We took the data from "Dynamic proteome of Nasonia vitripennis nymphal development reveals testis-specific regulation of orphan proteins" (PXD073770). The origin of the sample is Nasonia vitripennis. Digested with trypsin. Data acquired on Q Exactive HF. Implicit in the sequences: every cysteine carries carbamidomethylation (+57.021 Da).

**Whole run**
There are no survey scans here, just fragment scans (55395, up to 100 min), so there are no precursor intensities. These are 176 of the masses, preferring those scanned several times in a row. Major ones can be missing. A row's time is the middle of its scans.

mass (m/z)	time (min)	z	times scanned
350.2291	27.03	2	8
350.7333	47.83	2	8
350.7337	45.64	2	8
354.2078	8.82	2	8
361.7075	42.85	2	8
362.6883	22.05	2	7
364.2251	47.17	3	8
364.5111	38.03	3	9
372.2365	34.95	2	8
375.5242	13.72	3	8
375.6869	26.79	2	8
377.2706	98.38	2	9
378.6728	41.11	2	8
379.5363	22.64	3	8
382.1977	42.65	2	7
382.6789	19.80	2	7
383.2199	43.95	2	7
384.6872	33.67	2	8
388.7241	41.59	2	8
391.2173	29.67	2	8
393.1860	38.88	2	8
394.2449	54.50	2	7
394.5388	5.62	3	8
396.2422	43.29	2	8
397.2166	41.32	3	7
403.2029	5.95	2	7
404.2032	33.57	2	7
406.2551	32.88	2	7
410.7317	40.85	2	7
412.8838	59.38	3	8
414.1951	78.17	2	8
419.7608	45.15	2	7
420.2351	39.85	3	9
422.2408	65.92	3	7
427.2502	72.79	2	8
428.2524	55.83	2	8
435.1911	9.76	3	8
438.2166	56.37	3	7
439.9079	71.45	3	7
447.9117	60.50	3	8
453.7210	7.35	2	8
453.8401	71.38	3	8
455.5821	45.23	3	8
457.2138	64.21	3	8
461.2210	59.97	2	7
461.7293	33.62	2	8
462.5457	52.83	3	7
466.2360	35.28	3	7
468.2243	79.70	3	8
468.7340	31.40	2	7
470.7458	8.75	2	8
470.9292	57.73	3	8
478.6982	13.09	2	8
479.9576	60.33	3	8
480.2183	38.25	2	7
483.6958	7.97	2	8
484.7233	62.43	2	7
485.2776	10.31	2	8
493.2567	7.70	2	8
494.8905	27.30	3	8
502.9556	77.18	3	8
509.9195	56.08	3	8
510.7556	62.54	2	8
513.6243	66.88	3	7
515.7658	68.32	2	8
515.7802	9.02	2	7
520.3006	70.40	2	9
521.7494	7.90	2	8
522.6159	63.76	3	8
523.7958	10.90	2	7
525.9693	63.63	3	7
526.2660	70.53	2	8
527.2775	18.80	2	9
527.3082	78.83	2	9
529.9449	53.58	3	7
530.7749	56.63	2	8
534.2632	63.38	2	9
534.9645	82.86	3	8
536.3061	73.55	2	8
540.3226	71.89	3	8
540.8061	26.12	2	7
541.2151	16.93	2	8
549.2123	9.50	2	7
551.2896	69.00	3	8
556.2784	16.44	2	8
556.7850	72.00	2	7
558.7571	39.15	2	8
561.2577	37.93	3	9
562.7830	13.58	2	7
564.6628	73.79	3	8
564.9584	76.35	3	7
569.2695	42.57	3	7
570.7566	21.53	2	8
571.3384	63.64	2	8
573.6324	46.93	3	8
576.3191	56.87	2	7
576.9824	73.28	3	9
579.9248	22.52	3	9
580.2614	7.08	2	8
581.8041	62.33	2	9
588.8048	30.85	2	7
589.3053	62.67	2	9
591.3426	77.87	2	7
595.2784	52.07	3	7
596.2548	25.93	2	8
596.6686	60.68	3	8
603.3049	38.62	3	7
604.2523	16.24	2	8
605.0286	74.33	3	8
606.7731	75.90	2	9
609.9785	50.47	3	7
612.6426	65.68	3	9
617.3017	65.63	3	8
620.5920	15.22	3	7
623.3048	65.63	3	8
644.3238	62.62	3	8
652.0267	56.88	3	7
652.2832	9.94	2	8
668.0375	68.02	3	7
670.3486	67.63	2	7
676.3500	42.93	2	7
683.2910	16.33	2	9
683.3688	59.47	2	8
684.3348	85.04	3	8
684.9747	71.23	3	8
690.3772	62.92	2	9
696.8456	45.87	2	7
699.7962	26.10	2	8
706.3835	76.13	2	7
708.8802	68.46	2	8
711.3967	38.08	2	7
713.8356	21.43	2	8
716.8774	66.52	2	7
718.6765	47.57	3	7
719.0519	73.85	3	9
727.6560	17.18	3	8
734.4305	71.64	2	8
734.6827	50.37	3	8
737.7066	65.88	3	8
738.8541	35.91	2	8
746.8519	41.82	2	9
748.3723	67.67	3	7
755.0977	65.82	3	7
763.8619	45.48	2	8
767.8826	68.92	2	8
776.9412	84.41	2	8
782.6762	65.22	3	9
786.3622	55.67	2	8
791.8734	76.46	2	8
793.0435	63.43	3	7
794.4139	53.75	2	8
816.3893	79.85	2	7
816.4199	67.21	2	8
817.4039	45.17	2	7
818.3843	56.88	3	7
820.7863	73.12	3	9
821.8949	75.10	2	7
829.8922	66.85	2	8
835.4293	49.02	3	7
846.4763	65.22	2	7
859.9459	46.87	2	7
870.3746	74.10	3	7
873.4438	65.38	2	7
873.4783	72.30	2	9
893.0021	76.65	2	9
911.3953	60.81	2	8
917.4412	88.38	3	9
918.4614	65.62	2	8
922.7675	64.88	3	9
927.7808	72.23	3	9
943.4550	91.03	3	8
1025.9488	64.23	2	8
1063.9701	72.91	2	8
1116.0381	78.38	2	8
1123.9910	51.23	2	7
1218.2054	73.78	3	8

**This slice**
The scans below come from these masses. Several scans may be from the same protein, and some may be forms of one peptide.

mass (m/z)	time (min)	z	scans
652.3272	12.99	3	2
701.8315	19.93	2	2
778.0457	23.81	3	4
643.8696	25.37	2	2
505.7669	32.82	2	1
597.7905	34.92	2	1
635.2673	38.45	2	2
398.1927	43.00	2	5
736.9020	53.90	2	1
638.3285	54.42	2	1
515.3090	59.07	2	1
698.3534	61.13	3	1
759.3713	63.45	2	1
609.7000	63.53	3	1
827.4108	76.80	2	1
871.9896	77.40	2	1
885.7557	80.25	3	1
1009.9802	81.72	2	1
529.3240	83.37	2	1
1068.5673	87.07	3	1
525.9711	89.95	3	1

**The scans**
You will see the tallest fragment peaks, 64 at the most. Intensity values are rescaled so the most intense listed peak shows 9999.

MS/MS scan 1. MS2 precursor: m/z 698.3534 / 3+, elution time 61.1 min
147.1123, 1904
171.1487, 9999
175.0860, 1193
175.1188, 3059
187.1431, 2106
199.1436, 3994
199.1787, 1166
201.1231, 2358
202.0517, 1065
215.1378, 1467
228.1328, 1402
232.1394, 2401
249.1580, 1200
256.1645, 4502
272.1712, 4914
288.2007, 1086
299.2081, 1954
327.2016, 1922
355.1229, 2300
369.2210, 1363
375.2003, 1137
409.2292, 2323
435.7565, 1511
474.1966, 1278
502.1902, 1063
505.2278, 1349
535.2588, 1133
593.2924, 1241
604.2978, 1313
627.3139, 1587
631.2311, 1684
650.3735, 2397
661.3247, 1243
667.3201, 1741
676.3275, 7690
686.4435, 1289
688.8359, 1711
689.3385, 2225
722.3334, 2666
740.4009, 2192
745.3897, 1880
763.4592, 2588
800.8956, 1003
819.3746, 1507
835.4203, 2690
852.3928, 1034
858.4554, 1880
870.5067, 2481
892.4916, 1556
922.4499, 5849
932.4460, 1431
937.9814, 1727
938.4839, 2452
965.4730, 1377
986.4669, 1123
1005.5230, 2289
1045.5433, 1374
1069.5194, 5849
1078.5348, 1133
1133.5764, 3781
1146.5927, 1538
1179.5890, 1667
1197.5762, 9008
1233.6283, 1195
Top candidate: AM(ox)GSLQIDFEDPSKVNVAR, probability 0.90
Assignments: y1 = 175.1188; y8 = 870.5067; y17^2+i = 938.4839; y12^2+i = 689.3385; y13^2 = 745.3897; y17^2 = 937.9814; y12^2 = 688.8359; y8^2 = 435.7565; y6 = 686.4435; y14-17^2 = 800.8956

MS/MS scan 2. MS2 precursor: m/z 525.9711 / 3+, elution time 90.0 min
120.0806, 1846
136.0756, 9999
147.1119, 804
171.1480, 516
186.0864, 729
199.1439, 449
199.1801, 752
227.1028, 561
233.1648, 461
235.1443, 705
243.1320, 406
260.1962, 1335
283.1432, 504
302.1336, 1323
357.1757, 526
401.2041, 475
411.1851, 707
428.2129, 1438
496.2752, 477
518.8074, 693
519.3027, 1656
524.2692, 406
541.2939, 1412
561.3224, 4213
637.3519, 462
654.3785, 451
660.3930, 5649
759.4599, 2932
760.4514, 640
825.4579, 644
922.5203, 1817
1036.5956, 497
Top candidate: ANELLLYVVSDVLK, probability 0.99
Assignments: immonium Y = 136.0756; y6 = 660.3930; y5 = 561.3224; y7 = 759.4599; y8 = 922.5203; b4 = 428.2129; b5 = 541.2939; y2 = 260.1962; int. VSD = 302.1336; y1 = 147.1119; b2 = 186.0864; b4-17 = 411.1851; int. NEL = 357.1757; int. VV-28 = 171.1480; int. VVSD = 401.2041; b6-17 = 637.3519; b6 = 654.3785; int. VV = 199.1439; int. EL = 243.1320; b5-17 = 524.2692

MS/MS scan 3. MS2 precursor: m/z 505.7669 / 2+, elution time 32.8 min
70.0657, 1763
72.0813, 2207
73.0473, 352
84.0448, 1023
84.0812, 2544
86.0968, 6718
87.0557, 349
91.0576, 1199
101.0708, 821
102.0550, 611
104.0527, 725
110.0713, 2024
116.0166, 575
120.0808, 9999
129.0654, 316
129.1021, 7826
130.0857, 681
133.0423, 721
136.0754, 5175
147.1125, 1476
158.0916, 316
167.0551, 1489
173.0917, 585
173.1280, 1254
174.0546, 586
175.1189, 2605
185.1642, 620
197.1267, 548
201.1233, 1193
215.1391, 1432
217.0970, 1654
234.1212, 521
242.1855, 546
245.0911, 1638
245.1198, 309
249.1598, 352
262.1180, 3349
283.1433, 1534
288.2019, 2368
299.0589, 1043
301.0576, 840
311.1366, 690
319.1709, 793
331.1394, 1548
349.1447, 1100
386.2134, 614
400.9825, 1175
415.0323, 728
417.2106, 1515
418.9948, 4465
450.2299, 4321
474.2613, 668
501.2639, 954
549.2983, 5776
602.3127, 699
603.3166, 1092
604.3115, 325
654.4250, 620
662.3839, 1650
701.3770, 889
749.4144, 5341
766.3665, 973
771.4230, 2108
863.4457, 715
Top candidate: FNSLVTSSR, probability 0.99
Assignments: immonium F = 120.0808; immonium L/I = 86.0968; y5 = 549.2983; y7 = 749.4144; y4 = 450.2299; b2 = 262.1180; y1 = 175.1189; immonium V = 72.0813; y6 = 662.3839; b2-17 = 245.0911; b3-18 = 331.1394; int. SL-28 = 173.1280; int. SL = 201.1233; a2 = 234.1212; immonium N = 87.0557; y1-17 = 158.0916

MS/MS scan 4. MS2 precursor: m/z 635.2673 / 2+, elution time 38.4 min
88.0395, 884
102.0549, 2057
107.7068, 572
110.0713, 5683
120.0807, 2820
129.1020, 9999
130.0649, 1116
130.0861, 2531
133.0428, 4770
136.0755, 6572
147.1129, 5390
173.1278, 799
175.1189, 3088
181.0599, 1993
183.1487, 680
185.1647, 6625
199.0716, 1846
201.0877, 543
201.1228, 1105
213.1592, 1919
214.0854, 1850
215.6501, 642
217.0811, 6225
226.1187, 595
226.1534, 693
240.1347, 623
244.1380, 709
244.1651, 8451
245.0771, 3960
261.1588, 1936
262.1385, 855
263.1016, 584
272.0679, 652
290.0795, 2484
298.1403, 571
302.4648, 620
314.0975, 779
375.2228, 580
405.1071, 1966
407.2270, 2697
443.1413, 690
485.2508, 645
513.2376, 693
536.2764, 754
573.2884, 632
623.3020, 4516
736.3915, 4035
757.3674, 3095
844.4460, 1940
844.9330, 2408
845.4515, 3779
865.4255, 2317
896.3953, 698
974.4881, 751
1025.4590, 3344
Top candidate: DECELSEYPK, probability 0.99
Assignments: y1-18 = 129.1020; y2 = 244.1651; immonium Y = 136.0755; a2 = 217.0811; y1 = 147.1129; immonium C(cam) = 133.0428; y5 = 623.3020; y6 = 736.3915; b2 = 245.0771; y8 = 1025.4590; y3 = 407.2270; y1-17 = 130.0861; int. EC = 290.0795; y7 = 865.4255; immonium E = 102.0549; b3 = 405.1071; int. LS = 201.1228; a1 = 88.0395; int. LS-28 = 173.1278; y4 = 536.2764; y2-18 = 226.1534; y8^2 = 513.2376; int. EC-18 = 272.0679

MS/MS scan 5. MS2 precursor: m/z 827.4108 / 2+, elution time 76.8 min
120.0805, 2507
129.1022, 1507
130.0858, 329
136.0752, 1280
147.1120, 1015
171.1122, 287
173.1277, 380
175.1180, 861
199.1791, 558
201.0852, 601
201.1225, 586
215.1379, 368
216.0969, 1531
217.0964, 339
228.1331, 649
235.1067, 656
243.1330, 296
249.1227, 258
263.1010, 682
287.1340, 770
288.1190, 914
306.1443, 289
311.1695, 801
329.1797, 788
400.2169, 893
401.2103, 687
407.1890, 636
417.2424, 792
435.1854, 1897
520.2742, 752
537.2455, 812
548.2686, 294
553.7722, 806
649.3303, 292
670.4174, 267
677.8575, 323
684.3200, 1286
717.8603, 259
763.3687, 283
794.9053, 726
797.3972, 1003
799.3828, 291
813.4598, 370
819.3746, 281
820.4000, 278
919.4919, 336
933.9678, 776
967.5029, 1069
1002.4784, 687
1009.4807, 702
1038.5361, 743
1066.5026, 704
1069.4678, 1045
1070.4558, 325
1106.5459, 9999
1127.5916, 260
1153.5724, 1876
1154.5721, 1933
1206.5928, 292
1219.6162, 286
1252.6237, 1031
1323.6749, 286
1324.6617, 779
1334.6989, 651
Top candidate: FSAEIPGGIYSDLER, probability 0.99
Assignments: y10 = 1106.5459; immonium F = 120.0805; b4 = 435.1854; b7-18 = 684.3200; immonium Y = 136.0752; int. SAE = 288.1190; y3-17 = 400.2169; y1 = 175.1180; y10^2 = 553.7722; y3 = 417.2424; y2-17 = 287.1340; a5 = 520.2742; y9 = 1009.4807; b2 = 235.1067; int. GGI = 228.1331; a4 = 407.1890; int. AE = 201.0852; int. EI-28 = 215.1379; b2-18 = 217.0964; int. EI = 243.1330; b5 = 548.2686; b3 = 306.1443; int. GI = 171.1122; y11 = 1219.6162
Likely co-fragmented peptide: ISQAVDAGIIFSTDSK (2+), giving y1 = 147.1120; b2 = 201.1225; b3 = 329.1797; y5 = 537.2455; y7 = 797.3972; y9 = 967.5029; y10 = 1038.5361; y11 = 1153.5724; y13 = 1323.6749

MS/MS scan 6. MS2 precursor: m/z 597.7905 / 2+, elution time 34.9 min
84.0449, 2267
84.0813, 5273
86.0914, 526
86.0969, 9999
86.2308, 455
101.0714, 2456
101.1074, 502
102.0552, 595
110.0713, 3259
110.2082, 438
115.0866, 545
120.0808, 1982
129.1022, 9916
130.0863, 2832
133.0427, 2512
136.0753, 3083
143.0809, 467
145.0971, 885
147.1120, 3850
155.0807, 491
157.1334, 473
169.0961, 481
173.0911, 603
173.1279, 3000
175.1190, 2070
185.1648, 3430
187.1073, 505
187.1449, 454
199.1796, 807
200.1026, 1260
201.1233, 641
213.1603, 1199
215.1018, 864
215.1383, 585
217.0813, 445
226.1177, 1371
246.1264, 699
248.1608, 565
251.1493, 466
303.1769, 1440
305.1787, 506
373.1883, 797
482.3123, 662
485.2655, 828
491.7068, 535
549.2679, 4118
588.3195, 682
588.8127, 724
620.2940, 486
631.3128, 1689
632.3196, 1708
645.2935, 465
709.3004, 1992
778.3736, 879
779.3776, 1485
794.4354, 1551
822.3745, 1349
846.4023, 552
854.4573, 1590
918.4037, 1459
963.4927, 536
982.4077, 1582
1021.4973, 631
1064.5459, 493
Top candidate: IVCLCPGM(ox)TK, probability 0.99
Assignments: immonium L/I = 86.0969; y1-18 = 129.1022; immonium K-17 = 84.0813; y5 = 549.2679; y1 = 147.1120; a2 = 185.1648; y1-17 = 130.0863; immonium C(cam) = 133.0427; y6 = 709.3004; y8 = 982.4077; y7 = 822.3745; b2 = 213.1603; y5-64 = 485.2655; b3 = 373.1883; y2 = 248.1608; y8^2 = 491.7068; immonium K = 101.1074

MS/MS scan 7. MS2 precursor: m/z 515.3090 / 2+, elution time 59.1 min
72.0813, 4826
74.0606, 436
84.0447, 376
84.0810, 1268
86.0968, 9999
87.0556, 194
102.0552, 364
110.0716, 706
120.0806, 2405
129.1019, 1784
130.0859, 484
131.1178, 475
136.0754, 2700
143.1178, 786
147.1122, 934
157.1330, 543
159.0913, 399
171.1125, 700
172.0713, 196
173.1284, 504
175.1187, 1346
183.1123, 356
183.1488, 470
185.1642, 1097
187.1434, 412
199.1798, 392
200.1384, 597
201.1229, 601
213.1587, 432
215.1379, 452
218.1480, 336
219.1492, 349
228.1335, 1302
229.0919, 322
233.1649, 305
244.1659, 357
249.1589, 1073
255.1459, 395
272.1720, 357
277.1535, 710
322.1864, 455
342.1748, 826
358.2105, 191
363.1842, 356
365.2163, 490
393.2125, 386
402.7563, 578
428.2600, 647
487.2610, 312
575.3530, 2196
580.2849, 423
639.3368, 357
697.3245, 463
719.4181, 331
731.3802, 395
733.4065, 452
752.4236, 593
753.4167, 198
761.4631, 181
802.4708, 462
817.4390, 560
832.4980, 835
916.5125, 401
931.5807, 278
Top candidate: INNIPIFAK, probability 0.99
Assignments: immonium L/I = 86.0968; immonium F = 120.0806; y5 = 575.3530; y1-18 = 129.1019; b2 = 228.1335; immonium K-17 = 84.0810; y1 = 147.1122; b3 = 342.1748; y2-17 = 201.1229; a2 = 200.1384; y3 = 365.2163; y1-17 = 130.0859; y7 = 802.4708; y8 = 916.5125; y2 = 218.1480; immonium N = 87.0556; int. PIF = 358.2105

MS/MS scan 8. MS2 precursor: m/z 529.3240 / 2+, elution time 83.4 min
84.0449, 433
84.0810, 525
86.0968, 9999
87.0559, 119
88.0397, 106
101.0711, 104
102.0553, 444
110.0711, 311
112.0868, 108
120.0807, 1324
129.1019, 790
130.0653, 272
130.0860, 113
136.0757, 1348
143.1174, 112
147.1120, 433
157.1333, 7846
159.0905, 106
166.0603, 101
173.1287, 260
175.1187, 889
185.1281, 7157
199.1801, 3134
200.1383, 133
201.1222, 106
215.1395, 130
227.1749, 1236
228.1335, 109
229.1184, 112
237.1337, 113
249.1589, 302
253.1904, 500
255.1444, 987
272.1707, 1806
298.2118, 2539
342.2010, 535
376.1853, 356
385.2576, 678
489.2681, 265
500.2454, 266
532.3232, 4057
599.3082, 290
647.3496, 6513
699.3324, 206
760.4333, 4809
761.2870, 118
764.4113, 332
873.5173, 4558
Top candidate: AILLDFIPR, probability 0.99
Assignments: immonium L/I = 86.0968; a2 = 157.1333; b2 = 185.1281; y5 = 647.3496; y6 = 760.4333; y7 = 873.5173; y4 = 532.3232; int. IL-28 = 199.1801; b3 = 298.2118; y2 = 272.1707; immonium F = 120.0807; int. IL = 227.1749; y2-17 = 255.1444; y1 = 175.1187; y3 = 385.2576; int. LLD = 342.2010; int. LDF = 376.1853; int. LLDF = 489.2681; int. LD = 229.1184; immonium R-17 = 112.0868; int. LD-28 = 201.1222; immonium D = 88.0397

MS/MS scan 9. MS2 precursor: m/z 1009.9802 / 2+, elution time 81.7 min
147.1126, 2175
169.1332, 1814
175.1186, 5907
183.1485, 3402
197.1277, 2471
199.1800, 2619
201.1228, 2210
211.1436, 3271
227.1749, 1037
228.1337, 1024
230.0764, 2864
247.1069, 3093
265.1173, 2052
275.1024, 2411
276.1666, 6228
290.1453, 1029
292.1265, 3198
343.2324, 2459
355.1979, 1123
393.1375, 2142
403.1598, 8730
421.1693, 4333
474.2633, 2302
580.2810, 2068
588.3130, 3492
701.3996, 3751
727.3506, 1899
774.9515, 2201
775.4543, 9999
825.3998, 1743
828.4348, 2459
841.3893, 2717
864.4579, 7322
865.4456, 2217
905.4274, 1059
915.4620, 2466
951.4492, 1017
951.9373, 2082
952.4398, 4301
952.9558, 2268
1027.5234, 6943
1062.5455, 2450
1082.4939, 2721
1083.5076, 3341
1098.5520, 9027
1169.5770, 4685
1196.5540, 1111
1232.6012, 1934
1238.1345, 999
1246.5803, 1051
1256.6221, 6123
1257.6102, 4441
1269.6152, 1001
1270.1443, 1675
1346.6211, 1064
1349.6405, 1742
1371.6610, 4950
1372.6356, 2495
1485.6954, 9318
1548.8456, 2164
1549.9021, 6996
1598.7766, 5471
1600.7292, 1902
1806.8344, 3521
Top candidate: EYQLNDSAAYYLNALDR, probability 0.90; alternatively EYQLNDSAAYYLNAIDR, probability 0.10
I/L variants: identical fragment masses.
Assignments (best match): y13 = 1485.6954; y9 = 1098.5520; b3-18 = 403.1598; y7 = 864.4579; y8 = 1027.5234; y11 = 1256.6221; y1 = 175.1186; y14 = 1598.7766; y12 = 1371.6610; y10 = 1169.5770; b3 = 421.1693; y6 = 701.3996; y5 = 588.3130; int. YQ = 292.1265; int. ND = 230.0764; b2-18 = 275.1024; y4 = 474.2633; a2 = 265.1173; y2 = 290.1453; int. LN = 228.1337

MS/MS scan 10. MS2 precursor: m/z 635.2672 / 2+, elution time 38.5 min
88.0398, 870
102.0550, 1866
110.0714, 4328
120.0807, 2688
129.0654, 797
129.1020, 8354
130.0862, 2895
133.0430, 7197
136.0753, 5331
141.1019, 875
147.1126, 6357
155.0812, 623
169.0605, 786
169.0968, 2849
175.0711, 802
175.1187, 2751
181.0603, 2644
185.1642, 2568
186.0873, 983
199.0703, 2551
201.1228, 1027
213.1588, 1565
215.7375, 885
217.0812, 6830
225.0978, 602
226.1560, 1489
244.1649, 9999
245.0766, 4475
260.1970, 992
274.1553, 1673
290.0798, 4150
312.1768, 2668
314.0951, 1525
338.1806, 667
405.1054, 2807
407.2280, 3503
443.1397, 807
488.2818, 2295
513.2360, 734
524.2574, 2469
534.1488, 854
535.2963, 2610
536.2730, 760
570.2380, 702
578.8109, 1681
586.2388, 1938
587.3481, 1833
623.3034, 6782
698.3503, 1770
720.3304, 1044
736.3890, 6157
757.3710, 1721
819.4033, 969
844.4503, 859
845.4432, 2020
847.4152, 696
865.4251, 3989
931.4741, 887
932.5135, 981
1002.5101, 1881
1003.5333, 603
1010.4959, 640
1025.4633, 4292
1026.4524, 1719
Same precursor as scan 4 and at about the same time. The peaks in common include scan 4's y2, y3, y4, y5, y6, y7, y8 and y8^2.
Top candidate: DECELSEYPK, probability 0.99
Assignments: y2 = 244.1649; y1-18 = 129.1020; immonium C(cam) = 133.0430; a2 = 217.0812; y5 = 623.3034; y1 = 147.1126; y6 = 736.3890; immonium Y = 136.0753; b2 = 245.0766; y8 = 1025.4633; int. EC = 290.0798; y7 = 865.4251; y3 = 407.2280; y1-17 = 130.0862; b3 = 405.1054; immonium E = 102.0550; y2-18 = 226.1560; int. LS = 201.1228; a1 = 88.0398; b4 = 534.1488; y4 = 536.2730; y8^2 = 513.2360; y7-18 = 847.4152

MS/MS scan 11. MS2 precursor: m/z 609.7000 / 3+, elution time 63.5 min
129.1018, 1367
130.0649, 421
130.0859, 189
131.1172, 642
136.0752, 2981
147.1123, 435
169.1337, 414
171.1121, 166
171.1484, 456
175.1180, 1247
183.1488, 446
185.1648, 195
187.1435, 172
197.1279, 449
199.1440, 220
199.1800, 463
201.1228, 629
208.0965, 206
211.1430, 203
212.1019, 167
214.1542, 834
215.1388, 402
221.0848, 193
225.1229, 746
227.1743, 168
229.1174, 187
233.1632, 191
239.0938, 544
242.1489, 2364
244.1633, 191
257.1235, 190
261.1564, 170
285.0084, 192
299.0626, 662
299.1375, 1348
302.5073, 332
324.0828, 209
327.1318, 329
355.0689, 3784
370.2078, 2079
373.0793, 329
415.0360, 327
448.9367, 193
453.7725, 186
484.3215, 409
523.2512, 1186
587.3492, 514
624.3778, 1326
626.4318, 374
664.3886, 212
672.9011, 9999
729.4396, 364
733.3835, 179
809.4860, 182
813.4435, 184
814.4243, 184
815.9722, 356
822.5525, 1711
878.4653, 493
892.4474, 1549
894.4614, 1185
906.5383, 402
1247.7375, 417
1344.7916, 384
Top candidate: IQQIPPVNDPLKPLVR, probability 0.90
Assignments: y12^2 = 672.9011; b2 = 242.1489; b3 = 370.2078; y7 = 822.5525; y11^2 = 624.3778; y1 = 175.1180; int. PPVND = 523.2512; a2 = 214.1542; b2-17 = 225.1229; int. PV = 197.1279; int. IP-28 = 183.1488; y11 = 1247.7375; int. PV-28 = 169.1337; y4 = 484.3215; y12 = 1344.7916; y13^2 = 729.4396; y12-17^2 = 664.3886; int. IP = 211.1430; int. QQ = 257.1235

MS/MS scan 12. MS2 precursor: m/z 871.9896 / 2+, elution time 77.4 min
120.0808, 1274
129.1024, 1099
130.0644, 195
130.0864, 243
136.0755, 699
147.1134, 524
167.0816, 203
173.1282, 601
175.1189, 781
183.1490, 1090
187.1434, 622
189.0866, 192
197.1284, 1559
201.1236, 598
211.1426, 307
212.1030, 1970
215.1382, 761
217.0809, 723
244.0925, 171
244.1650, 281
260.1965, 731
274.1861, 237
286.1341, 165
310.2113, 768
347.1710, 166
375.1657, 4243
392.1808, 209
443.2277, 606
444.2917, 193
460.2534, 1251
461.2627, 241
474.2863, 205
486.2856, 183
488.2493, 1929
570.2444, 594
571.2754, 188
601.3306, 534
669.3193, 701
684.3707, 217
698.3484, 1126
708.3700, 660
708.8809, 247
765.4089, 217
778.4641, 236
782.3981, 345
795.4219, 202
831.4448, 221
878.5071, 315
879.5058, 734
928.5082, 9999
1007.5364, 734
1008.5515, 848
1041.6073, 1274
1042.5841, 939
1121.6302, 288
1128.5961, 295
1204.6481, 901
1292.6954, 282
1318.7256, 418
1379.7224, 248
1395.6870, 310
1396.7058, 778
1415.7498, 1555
Top candidate: ITLPNYIPTQQDVLK, probability 0.99
Assignments: y8 = 928.5082; int. PNY = 375.1657; int. PN = 212.1030; int. LPNY = 488.2493; b2-18 = 197.1284; y12 = 1415.7498; y9 = 1041.6073; y1-18 = 129.1024; int. LP-28 = 183.1490; y10 = 1204.6481; b3-18 = 310.2113; b2 = 215.1382; y2 = 260.1965; int. PTQQDV = 669.3193; immonium Y = 136.0755; y12^2 = 708.3700; a2 = 187.1434; y1 = 147.1134; y11 = 1318.7256; int. LP = 211.1426; y1-17 = 130.0864; y7 = 831.4448; b6-18 = 684.3707; y4 = 474.2863; int. QD = 244.0925

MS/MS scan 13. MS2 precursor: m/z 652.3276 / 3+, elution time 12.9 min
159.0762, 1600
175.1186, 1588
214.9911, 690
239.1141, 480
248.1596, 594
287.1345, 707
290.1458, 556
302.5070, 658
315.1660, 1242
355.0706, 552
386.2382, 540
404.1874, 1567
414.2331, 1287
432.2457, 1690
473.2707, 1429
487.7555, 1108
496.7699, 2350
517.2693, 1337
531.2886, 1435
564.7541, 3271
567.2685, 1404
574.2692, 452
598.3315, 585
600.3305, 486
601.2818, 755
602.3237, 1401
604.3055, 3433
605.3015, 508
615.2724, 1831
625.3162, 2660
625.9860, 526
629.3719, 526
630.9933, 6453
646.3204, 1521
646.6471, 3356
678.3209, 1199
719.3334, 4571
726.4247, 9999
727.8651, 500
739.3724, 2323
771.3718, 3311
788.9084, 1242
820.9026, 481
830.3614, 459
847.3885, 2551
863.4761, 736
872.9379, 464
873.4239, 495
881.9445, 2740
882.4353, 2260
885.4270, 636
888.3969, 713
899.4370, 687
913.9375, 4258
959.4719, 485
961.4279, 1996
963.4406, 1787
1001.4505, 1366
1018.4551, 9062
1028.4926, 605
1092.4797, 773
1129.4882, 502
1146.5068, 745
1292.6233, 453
Top candidate: unknown
Part of the spectrum fits: SAQGNQDSLNDR (2+), giving b2 = 159.0762; y1 = 175.1186; b3 = 287.1345; y2 = 290.1458; y3 = 404.1874; y4 = 517.2693; y5 = 604.3055; y6 = 719.3334; y7 = 847.3885; y8 = 961.4279; y9 = 1018.4551; y10 = 1146.5068

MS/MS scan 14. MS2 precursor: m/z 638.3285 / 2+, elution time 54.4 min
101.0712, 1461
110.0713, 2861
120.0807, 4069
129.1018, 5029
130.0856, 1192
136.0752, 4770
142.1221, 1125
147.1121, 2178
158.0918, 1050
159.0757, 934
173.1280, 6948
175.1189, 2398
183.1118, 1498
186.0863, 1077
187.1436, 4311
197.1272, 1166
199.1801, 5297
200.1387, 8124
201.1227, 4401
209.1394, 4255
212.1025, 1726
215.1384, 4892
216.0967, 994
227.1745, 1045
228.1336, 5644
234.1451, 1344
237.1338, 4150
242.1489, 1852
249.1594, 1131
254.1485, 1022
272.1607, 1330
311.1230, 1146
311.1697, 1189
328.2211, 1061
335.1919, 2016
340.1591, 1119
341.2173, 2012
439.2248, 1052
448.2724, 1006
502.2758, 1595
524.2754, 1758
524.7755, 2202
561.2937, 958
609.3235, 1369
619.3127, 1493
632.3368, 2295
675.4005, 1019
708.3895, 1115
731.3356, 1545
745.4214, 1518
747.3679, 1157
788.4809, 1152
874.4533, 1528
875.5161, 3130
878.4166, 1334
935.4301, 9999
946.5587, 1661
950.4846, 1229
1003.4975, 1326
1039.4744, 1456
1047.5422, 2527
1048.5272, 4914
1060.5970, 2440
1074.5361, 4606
Top candidate: NLIGFNDVNNR, probability 0.99
Assignments: y8 = 935.4301; a2 = 200.1387; b2 = 228.1336; y9 = 1048.5272; immonium F = 120.0807; y1 = 175.1189; b3 = 341.2173; y4 = 502.2758; y6 = 731.3356; y7 = 878.4166; y1-17 = 158.0918
Likely co-fragmented peptide: LTNASLNLISTK (2+), giving y1 = 147.1121; b2 = 215.1384; y3 = 335.1919; y4 = 448.2724; y6 = 675.4005; y7 = 788.4809; y8 = 875.5161; y9 = 946.5587; y10 = 1060.5970

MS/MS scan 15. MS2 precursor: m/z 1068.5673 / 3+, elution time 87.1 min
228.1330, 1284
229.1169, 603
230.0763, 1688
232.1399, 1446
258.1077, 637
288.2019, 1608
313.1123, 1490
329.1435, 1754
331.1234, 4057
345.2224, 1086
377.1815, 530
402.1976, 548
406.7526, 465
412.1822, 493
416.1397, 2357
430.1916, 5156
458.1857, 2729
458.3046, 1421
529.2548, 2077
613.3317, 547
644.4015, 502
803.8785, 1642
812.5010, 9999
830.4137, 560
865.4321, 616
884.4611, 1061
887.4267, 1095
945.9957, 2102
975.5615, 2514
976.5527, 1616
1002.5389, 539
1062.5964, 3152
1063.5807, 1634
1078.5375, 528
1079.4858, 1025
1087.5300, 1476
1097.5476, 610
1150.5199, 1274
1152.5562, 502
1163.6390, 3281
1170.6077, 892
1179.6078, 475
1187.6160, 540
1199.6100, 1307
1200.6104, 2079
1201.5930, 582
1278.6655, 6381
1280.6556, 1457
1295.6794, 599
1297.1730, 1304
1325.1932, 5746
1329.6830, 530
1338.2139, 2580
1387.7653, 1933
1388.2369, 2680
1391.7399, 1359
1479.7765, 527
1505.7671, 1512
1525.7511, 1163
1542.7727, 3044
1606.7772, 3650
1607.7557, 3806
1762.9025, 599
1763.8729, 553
Top candidate: DSQVVSTLQEIIKEQNIDTSYPASVIIGR, probability 0.99
Assignments: y8 = 812.5010; y12 = 1278.6655; b4 = 430.1916; b3 = 331.1234; y11 = 1163.6390; y10 = 1062.5964; y24^2 = 1338.2139; y9 = 975.5615; y17^2 = 945.9957; b11 = 1200.6104; b5 = 529.2548; y25^2 = 1387.7653; y14 = 1505.7671; b3-18 = 313.1123; b10 = 1087.5300; b23^2 = 1280.6556; y2 = 232.1399; y4 = 458.3046; y13 = 1391.7399; int. QV = 228.1330; y3 = 345.2224; int. QE = 258.1077; int. ID = 229.1169; b12-18 = 1295.6794; y16 = 1762.9025; b8 = 830.4137; a4 = 402.1976; y21^2 = 1187.6160; y18^2 = 1002.5389; y24-17^2 = 1329.6830; y6 = 644.4015; b4-18 = 412.1822; y8^2 = 406.7526

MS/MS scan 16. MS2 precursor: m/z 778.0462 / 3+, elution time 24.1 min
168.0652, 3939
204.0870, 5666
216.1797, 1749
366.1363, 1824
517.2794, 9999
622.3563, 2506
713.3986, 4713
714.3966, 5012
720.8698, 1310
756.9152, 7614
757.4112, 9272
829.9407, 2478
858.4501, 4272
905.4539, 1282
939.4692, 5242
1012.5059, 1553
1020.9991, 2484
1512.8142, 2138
Top candidate: no reliable match

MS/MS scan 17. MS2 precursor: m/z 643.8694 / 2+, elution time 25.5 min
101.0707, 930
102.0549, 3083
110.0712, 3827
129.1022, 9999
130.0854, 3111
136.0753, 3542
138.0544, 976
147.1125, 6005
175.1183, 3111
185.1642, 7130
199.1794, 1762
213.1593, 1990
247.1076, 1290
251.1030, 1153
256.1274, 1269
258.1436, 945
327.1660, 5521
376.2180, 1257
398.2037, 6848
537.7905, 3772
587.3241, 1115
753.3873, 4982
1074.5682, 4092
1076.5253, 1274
Top candidate: unidentified

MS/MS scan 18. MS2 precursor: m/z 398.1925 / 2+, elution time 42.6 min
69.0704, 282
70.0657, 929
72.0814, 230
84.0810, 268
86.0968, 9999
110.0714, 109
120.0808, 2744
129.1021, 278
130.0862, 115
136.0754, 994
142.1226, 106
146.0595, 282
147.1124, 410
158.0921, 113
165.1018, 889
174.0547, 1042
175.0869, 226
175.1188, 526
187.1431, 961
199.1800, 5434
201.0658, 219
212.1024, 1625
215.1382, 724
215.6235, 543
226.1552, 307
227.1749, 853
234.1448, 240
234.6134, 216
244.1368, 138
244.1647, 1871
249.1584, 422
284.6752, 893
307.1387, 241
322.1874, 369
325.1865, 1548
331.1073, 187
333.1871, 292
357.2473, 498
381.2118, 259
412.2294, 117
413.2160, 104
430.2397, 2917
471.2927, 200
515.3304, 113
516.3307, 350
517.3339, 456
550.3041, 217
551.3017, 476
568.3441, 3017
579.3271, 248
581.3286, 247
Top candidate: no confident match

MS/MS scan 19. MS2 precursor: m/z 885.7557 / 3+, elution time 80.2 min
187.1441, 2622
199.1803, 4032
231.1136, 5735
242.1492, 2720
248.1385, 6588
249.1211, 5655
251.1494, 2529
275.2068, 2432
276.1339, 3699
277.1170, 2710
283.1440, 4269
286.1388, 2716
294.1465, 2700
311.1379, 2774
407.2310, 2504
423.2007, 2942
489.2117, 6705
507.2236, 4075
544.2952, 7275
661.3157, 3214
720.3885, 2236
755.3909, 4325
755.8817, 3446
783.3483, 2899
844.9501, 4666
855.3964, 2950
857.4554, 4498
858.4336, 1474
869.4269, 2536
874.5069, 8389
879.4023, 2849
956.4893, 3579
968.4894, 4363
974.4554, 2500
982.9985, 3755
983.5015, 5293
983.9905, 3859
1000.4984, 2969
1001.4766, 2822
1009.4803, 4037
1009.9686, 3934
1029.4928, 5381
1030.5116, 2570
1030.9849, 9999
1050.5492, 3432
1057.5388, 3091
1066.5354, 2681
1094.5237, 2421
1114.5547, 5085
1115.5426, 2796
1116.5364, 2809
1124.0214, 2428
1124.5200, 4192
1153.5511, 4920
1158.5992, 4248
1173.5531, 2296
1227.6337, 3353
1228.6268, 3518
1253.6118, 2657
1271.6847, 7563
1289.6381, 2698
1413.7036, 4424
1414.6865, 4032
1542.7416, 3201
Top candidate: QFFTIASSTEEGELNDELVHLM(ox)K with an M+1 precursor, probability 0.55; alternatively Q(deam)FFTIASSTEEGELNDELVHLM(ox)K, probability 0.25; alternatively QFFTIASSTEEGELN(deam)DELVHLM(ox)K, probability 0.10
The 1 Da shift has two readings: isotope or deamidation.
Assignments (best match): y4 = 544.2952; a2 = 248.1385; y9 = 1114.5547; y12 = 1413.7036; b20^2 = 1124.5200; b4-17 = 507.2236; y18^2 = 1009.4803; b2 = 276.1339; y10+i = 1228.6268; y9-64 = 1050.5492; y10 = 1227.6337; y13 = 1542.7416; y8 = 1000.4984; b3 = 423.2007; y20^2 = 1116.5364; y2-17 = 277.1170; y2 = 294.1465; y3 = 407.2310; b10-18 = 1094.5237

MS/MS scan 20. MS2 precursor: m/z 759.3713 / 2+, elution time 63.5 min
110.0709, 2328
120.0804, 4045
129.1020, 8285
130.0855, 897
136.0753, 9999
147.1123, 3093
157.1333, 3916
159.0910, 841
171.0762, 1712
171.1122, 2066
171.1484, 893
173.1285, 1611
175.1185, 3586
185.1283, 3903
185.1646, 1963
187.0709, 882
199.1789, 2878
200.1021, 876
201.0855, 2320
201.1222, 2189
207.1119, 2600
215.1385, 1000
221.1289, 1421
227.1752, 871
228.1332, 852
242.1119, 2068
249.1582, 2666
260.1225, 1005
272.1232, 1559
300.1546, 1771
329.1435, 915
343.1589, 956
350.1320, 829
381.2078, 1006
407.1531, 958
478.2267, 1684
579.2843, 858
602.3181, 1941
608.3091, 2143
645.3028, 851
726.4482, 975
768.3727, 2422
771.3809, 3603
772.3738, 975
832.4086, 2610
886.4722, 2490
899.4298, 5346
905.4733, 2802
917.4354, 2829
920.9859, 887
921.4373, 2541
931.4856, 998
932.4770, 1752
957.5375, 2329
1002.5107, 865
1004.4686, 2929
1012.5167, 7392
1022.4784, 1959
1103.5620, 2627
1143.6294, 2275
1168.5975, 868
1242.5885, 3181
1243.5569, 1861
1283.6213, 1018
Top candidate: AYDGVIQYGTAGFR, probability 0.99
Assignments: immonium Y = 136.0753; y9 = 1012.5167; y8 = 899.4298; immonium F = 120.0804; y7 = 771.3809; y1 = 175.1185; a2 = 207.1119; y6 = 608.3091; int. DGV = 272.1232; y12 = 1283.6213; b4 = 407.1531; y11 = 1168.5975; b3 = 350.1320
Likely co-fragmented peptide: EGLLTAVTEPATTGR (2+), giving b2 = 187.0709; b3 = 300.1546; y6 = 602.3181; y8 = 832.4086; y10 = 1002.5107; y11 = 1103.5620

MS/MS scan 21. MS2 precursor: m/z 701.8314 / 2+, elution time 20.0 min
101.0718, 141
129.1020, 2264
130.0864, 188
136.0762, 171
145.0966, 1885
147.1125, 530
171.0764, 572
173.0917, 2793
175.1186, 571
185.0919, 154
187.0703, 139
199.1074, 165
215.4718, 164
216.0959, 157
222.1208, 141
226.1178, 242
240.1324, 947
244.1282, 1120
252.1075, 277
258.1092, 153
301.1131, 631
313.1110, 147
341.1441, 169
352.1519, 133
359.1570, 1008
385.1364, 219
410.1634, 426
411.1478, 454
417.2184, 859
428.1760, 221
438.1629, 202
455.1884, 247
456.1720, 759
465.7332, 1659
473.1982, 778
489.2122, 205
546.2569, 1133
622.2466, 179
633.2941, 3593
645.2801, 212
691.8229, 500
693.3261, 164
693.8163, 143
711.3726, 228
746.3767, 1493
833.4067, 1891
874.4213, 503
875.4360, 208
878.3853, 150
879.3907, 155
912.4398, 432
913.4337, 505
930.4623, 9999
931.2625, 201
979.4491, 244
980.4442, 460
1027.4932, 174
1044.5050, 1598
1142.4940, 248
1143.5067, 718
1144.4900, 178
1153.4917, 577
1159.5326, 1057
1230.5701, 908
Top candidate: TAADNPSLSENQR, probability 0.99
Assignments: y8 = 930.4623; y5 = 633.2941; b2 = 173.0917; y7 = 833.4067; a2 = 145.0966; y8^2 = 465.7332; y9 = 1044.5050; y6 = 746.3767; y4 = 546.2569; b3 = 244.1282; y10 = 1159.5326; b4 = 359.1570; y11 = 1230.5701; y3 = 417.2184; b5 = 473.1982; b5-17 = 456.1720; int. ADN = 301.1131; y1 = 175.1186; y8-17 = 913.4337; b5-18 = 455.1884; b3-18 = 226.1178; b4-18 = 341.1441; int. PS = 185.0919; int. AAD = 258.1092; immonium Q = 101.0718; int. AD = 187.0703

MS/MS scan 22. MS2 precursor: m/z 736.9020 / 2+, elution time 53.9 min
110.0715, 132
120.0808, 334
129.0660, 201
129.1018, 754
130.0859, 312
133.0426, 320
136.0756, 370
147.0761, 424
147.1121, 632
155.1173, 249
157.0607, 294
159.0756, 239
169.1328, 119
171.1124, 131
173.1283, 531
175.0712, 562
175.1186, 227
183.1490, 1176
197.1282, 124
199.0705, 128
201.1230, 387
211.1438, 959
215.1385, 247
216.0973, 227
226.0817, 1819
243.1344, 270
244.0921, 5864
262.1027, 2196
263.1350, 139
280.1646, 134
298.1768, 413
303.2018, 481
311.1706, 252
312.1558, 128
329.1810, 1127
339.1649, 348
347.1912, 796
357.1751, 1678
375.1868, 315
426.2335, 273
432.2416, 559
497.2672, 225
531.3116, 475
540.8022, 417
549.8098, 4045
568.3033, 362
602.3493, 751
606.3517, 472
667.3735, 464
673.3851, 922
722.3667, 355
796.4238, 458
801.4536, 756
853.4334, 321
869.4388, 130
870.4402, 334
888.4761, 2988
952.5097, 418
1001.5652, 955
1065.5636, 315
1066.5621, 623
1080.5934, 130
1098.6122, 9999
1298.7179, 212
Top candidate: SSSLPLSQAAVEGVK, probability 0.99
Assignments: y11 = 1098.6122; b3-18 = 244.0921; y11^2 = 549.8098; y9 = 888.4761; b3 = 262.1027; b4-18 = 357.1751; int. LP-28 = 183.1490; int. LSQ = 329.1810; int. LP = 211.1438; y10 = 1001.5652; y7 = 673.3851; a4 = 347.1912; y1-18 = 129.1018; y6 = 602.3493; y1 = 147.1121; b2 = 175.0712; y4 = 432.2416; int. SL-28 = 173.1283; y3 = 303.2018; y5 = 531.3116; y12^2 = 606.3517; a2 = 147.0761; y11-18^2 = 540.8022; int. SLP = 298.1768; int. SL = 201.1230; int. PLSQAA = 568.3033; b9-18 = 853.4334; b4 = 375.1868; y1-17 = 130.0859; b2-18 = 157.0607; int. PLSQ = 426.2335; int. LSQ-18 = 311.1706; int. SQ = 216.0973; int. PLSQA = 497.2672; y13 = 1298.7179; int. SLP-18 = 280.1646; int. AV = 171.1124; y11-18 = 1080.5934

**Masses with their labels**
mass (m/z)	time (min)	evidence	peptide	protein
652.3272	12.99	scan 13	no label	-
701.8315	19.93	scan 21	TAADNPSLSENQR	Phosphoacetylglucosamine mutase (A0A7M7IQB0)
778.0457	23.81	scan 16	no label	-
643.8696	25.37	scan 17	no label	-
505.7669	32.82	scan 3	FNSLVTSSR	KOW domain-containing protein (A0A7M7G558)
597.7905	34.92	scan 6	IVCLCPGM(ox)TK	15-hydroxyprostaglandin dehydrogenase [NAD(+)] (A0A7M7H8T2)
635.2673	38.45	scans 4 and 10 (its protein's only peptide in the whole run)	DECELSEYPK	Peptidase S1 domain-containing protein (A0A7M7TDN0) (rests on one peptide)
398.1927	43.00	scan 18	no label	-
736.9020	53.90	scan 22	SSSLPLSQAAVEGVK	Phosphoacetylglucosamine mutase (A0A7M7IQB0)
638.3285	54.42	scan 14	NLIGFNDVNNR	beta-mannosidase (A0A7M7QD52)
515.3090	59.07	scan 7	INNIPIFAK	beta-mannosidase (A0A7M7QD52)
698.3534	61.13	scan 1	AM(ox)GSLQIDFEDPSKVNVAR	Uncharacterized protein (A0A7M7G365)
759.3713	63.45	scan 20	AYDGVIQYGTAGFR	Phosphoacetylglucosamine mutase (A0A7M7IQB0)
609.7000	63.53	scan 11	IQQIPPVNDPLKPLVR	Phosphoacetylglucosamine mutase (A0A7M7IQB0)
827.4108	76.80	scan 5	FSAEIPGGIYSDLER	beta-mannosidase (A0A7M7QD52)
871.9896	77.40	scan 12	ITLPNYIPTQQDVLK	Uncharacterized protein (A0A7M7G365)
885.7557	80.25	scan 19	QFFTIASSTEEGELNDELVHLM(ox)K with an M+1 precursor (uncertain)	Uncharacterized protein (A0A7M7G365)
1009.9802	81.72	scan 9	EYQLNDSAAYYLNALDR	Uncharacterized protein (A0A7M7G365)
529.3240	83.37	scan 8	AILLDFIPR	15-hydroxyprostaglandin dehydrogenase [NAD(+)] (A0A7M7H8T2)
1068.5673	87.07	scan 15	DSQVVSTLQEIIKEQNIDTSYPASVIIGR	Phosphoacetylglucosamine mutase (A0A7M7IQB0)
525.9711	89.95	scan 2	ANELLLYVVSDVLK	beta-mannosidase (A0A7M7QD52)

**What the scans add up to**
- Scans 1, 9, 12 and 19: 4 peptides of Uncharacterized protein (100116792, A0A7M7G365). These scans cover residues 88-129 and 146-177 of its 356 residues.
- Scans 2, 5, 7 and 14: 4 peptides of beta-mannosidase (A0A7M7QD52). These scans cover residues 38-52, 59-69, 345-353 and 701-714 of its 915 residues.
- Scans 6 and 8: 2 peptides of 15-hydroxyprostaglandin dehydrogenase [NAD(+)] (103315740, A0A7M7H8T2). These scans cover residues 180-189 and 200-208 of its 266 residues.
- Scans 11, 15, 20, 21 and 22: 5 peptides of Phosphoacetylglucosamine mutase (100117559, A0A7M7IQB0). These scans cover residues 25-38, 108-136, 140-154, 264-279 and 397-409 of its 551 residues.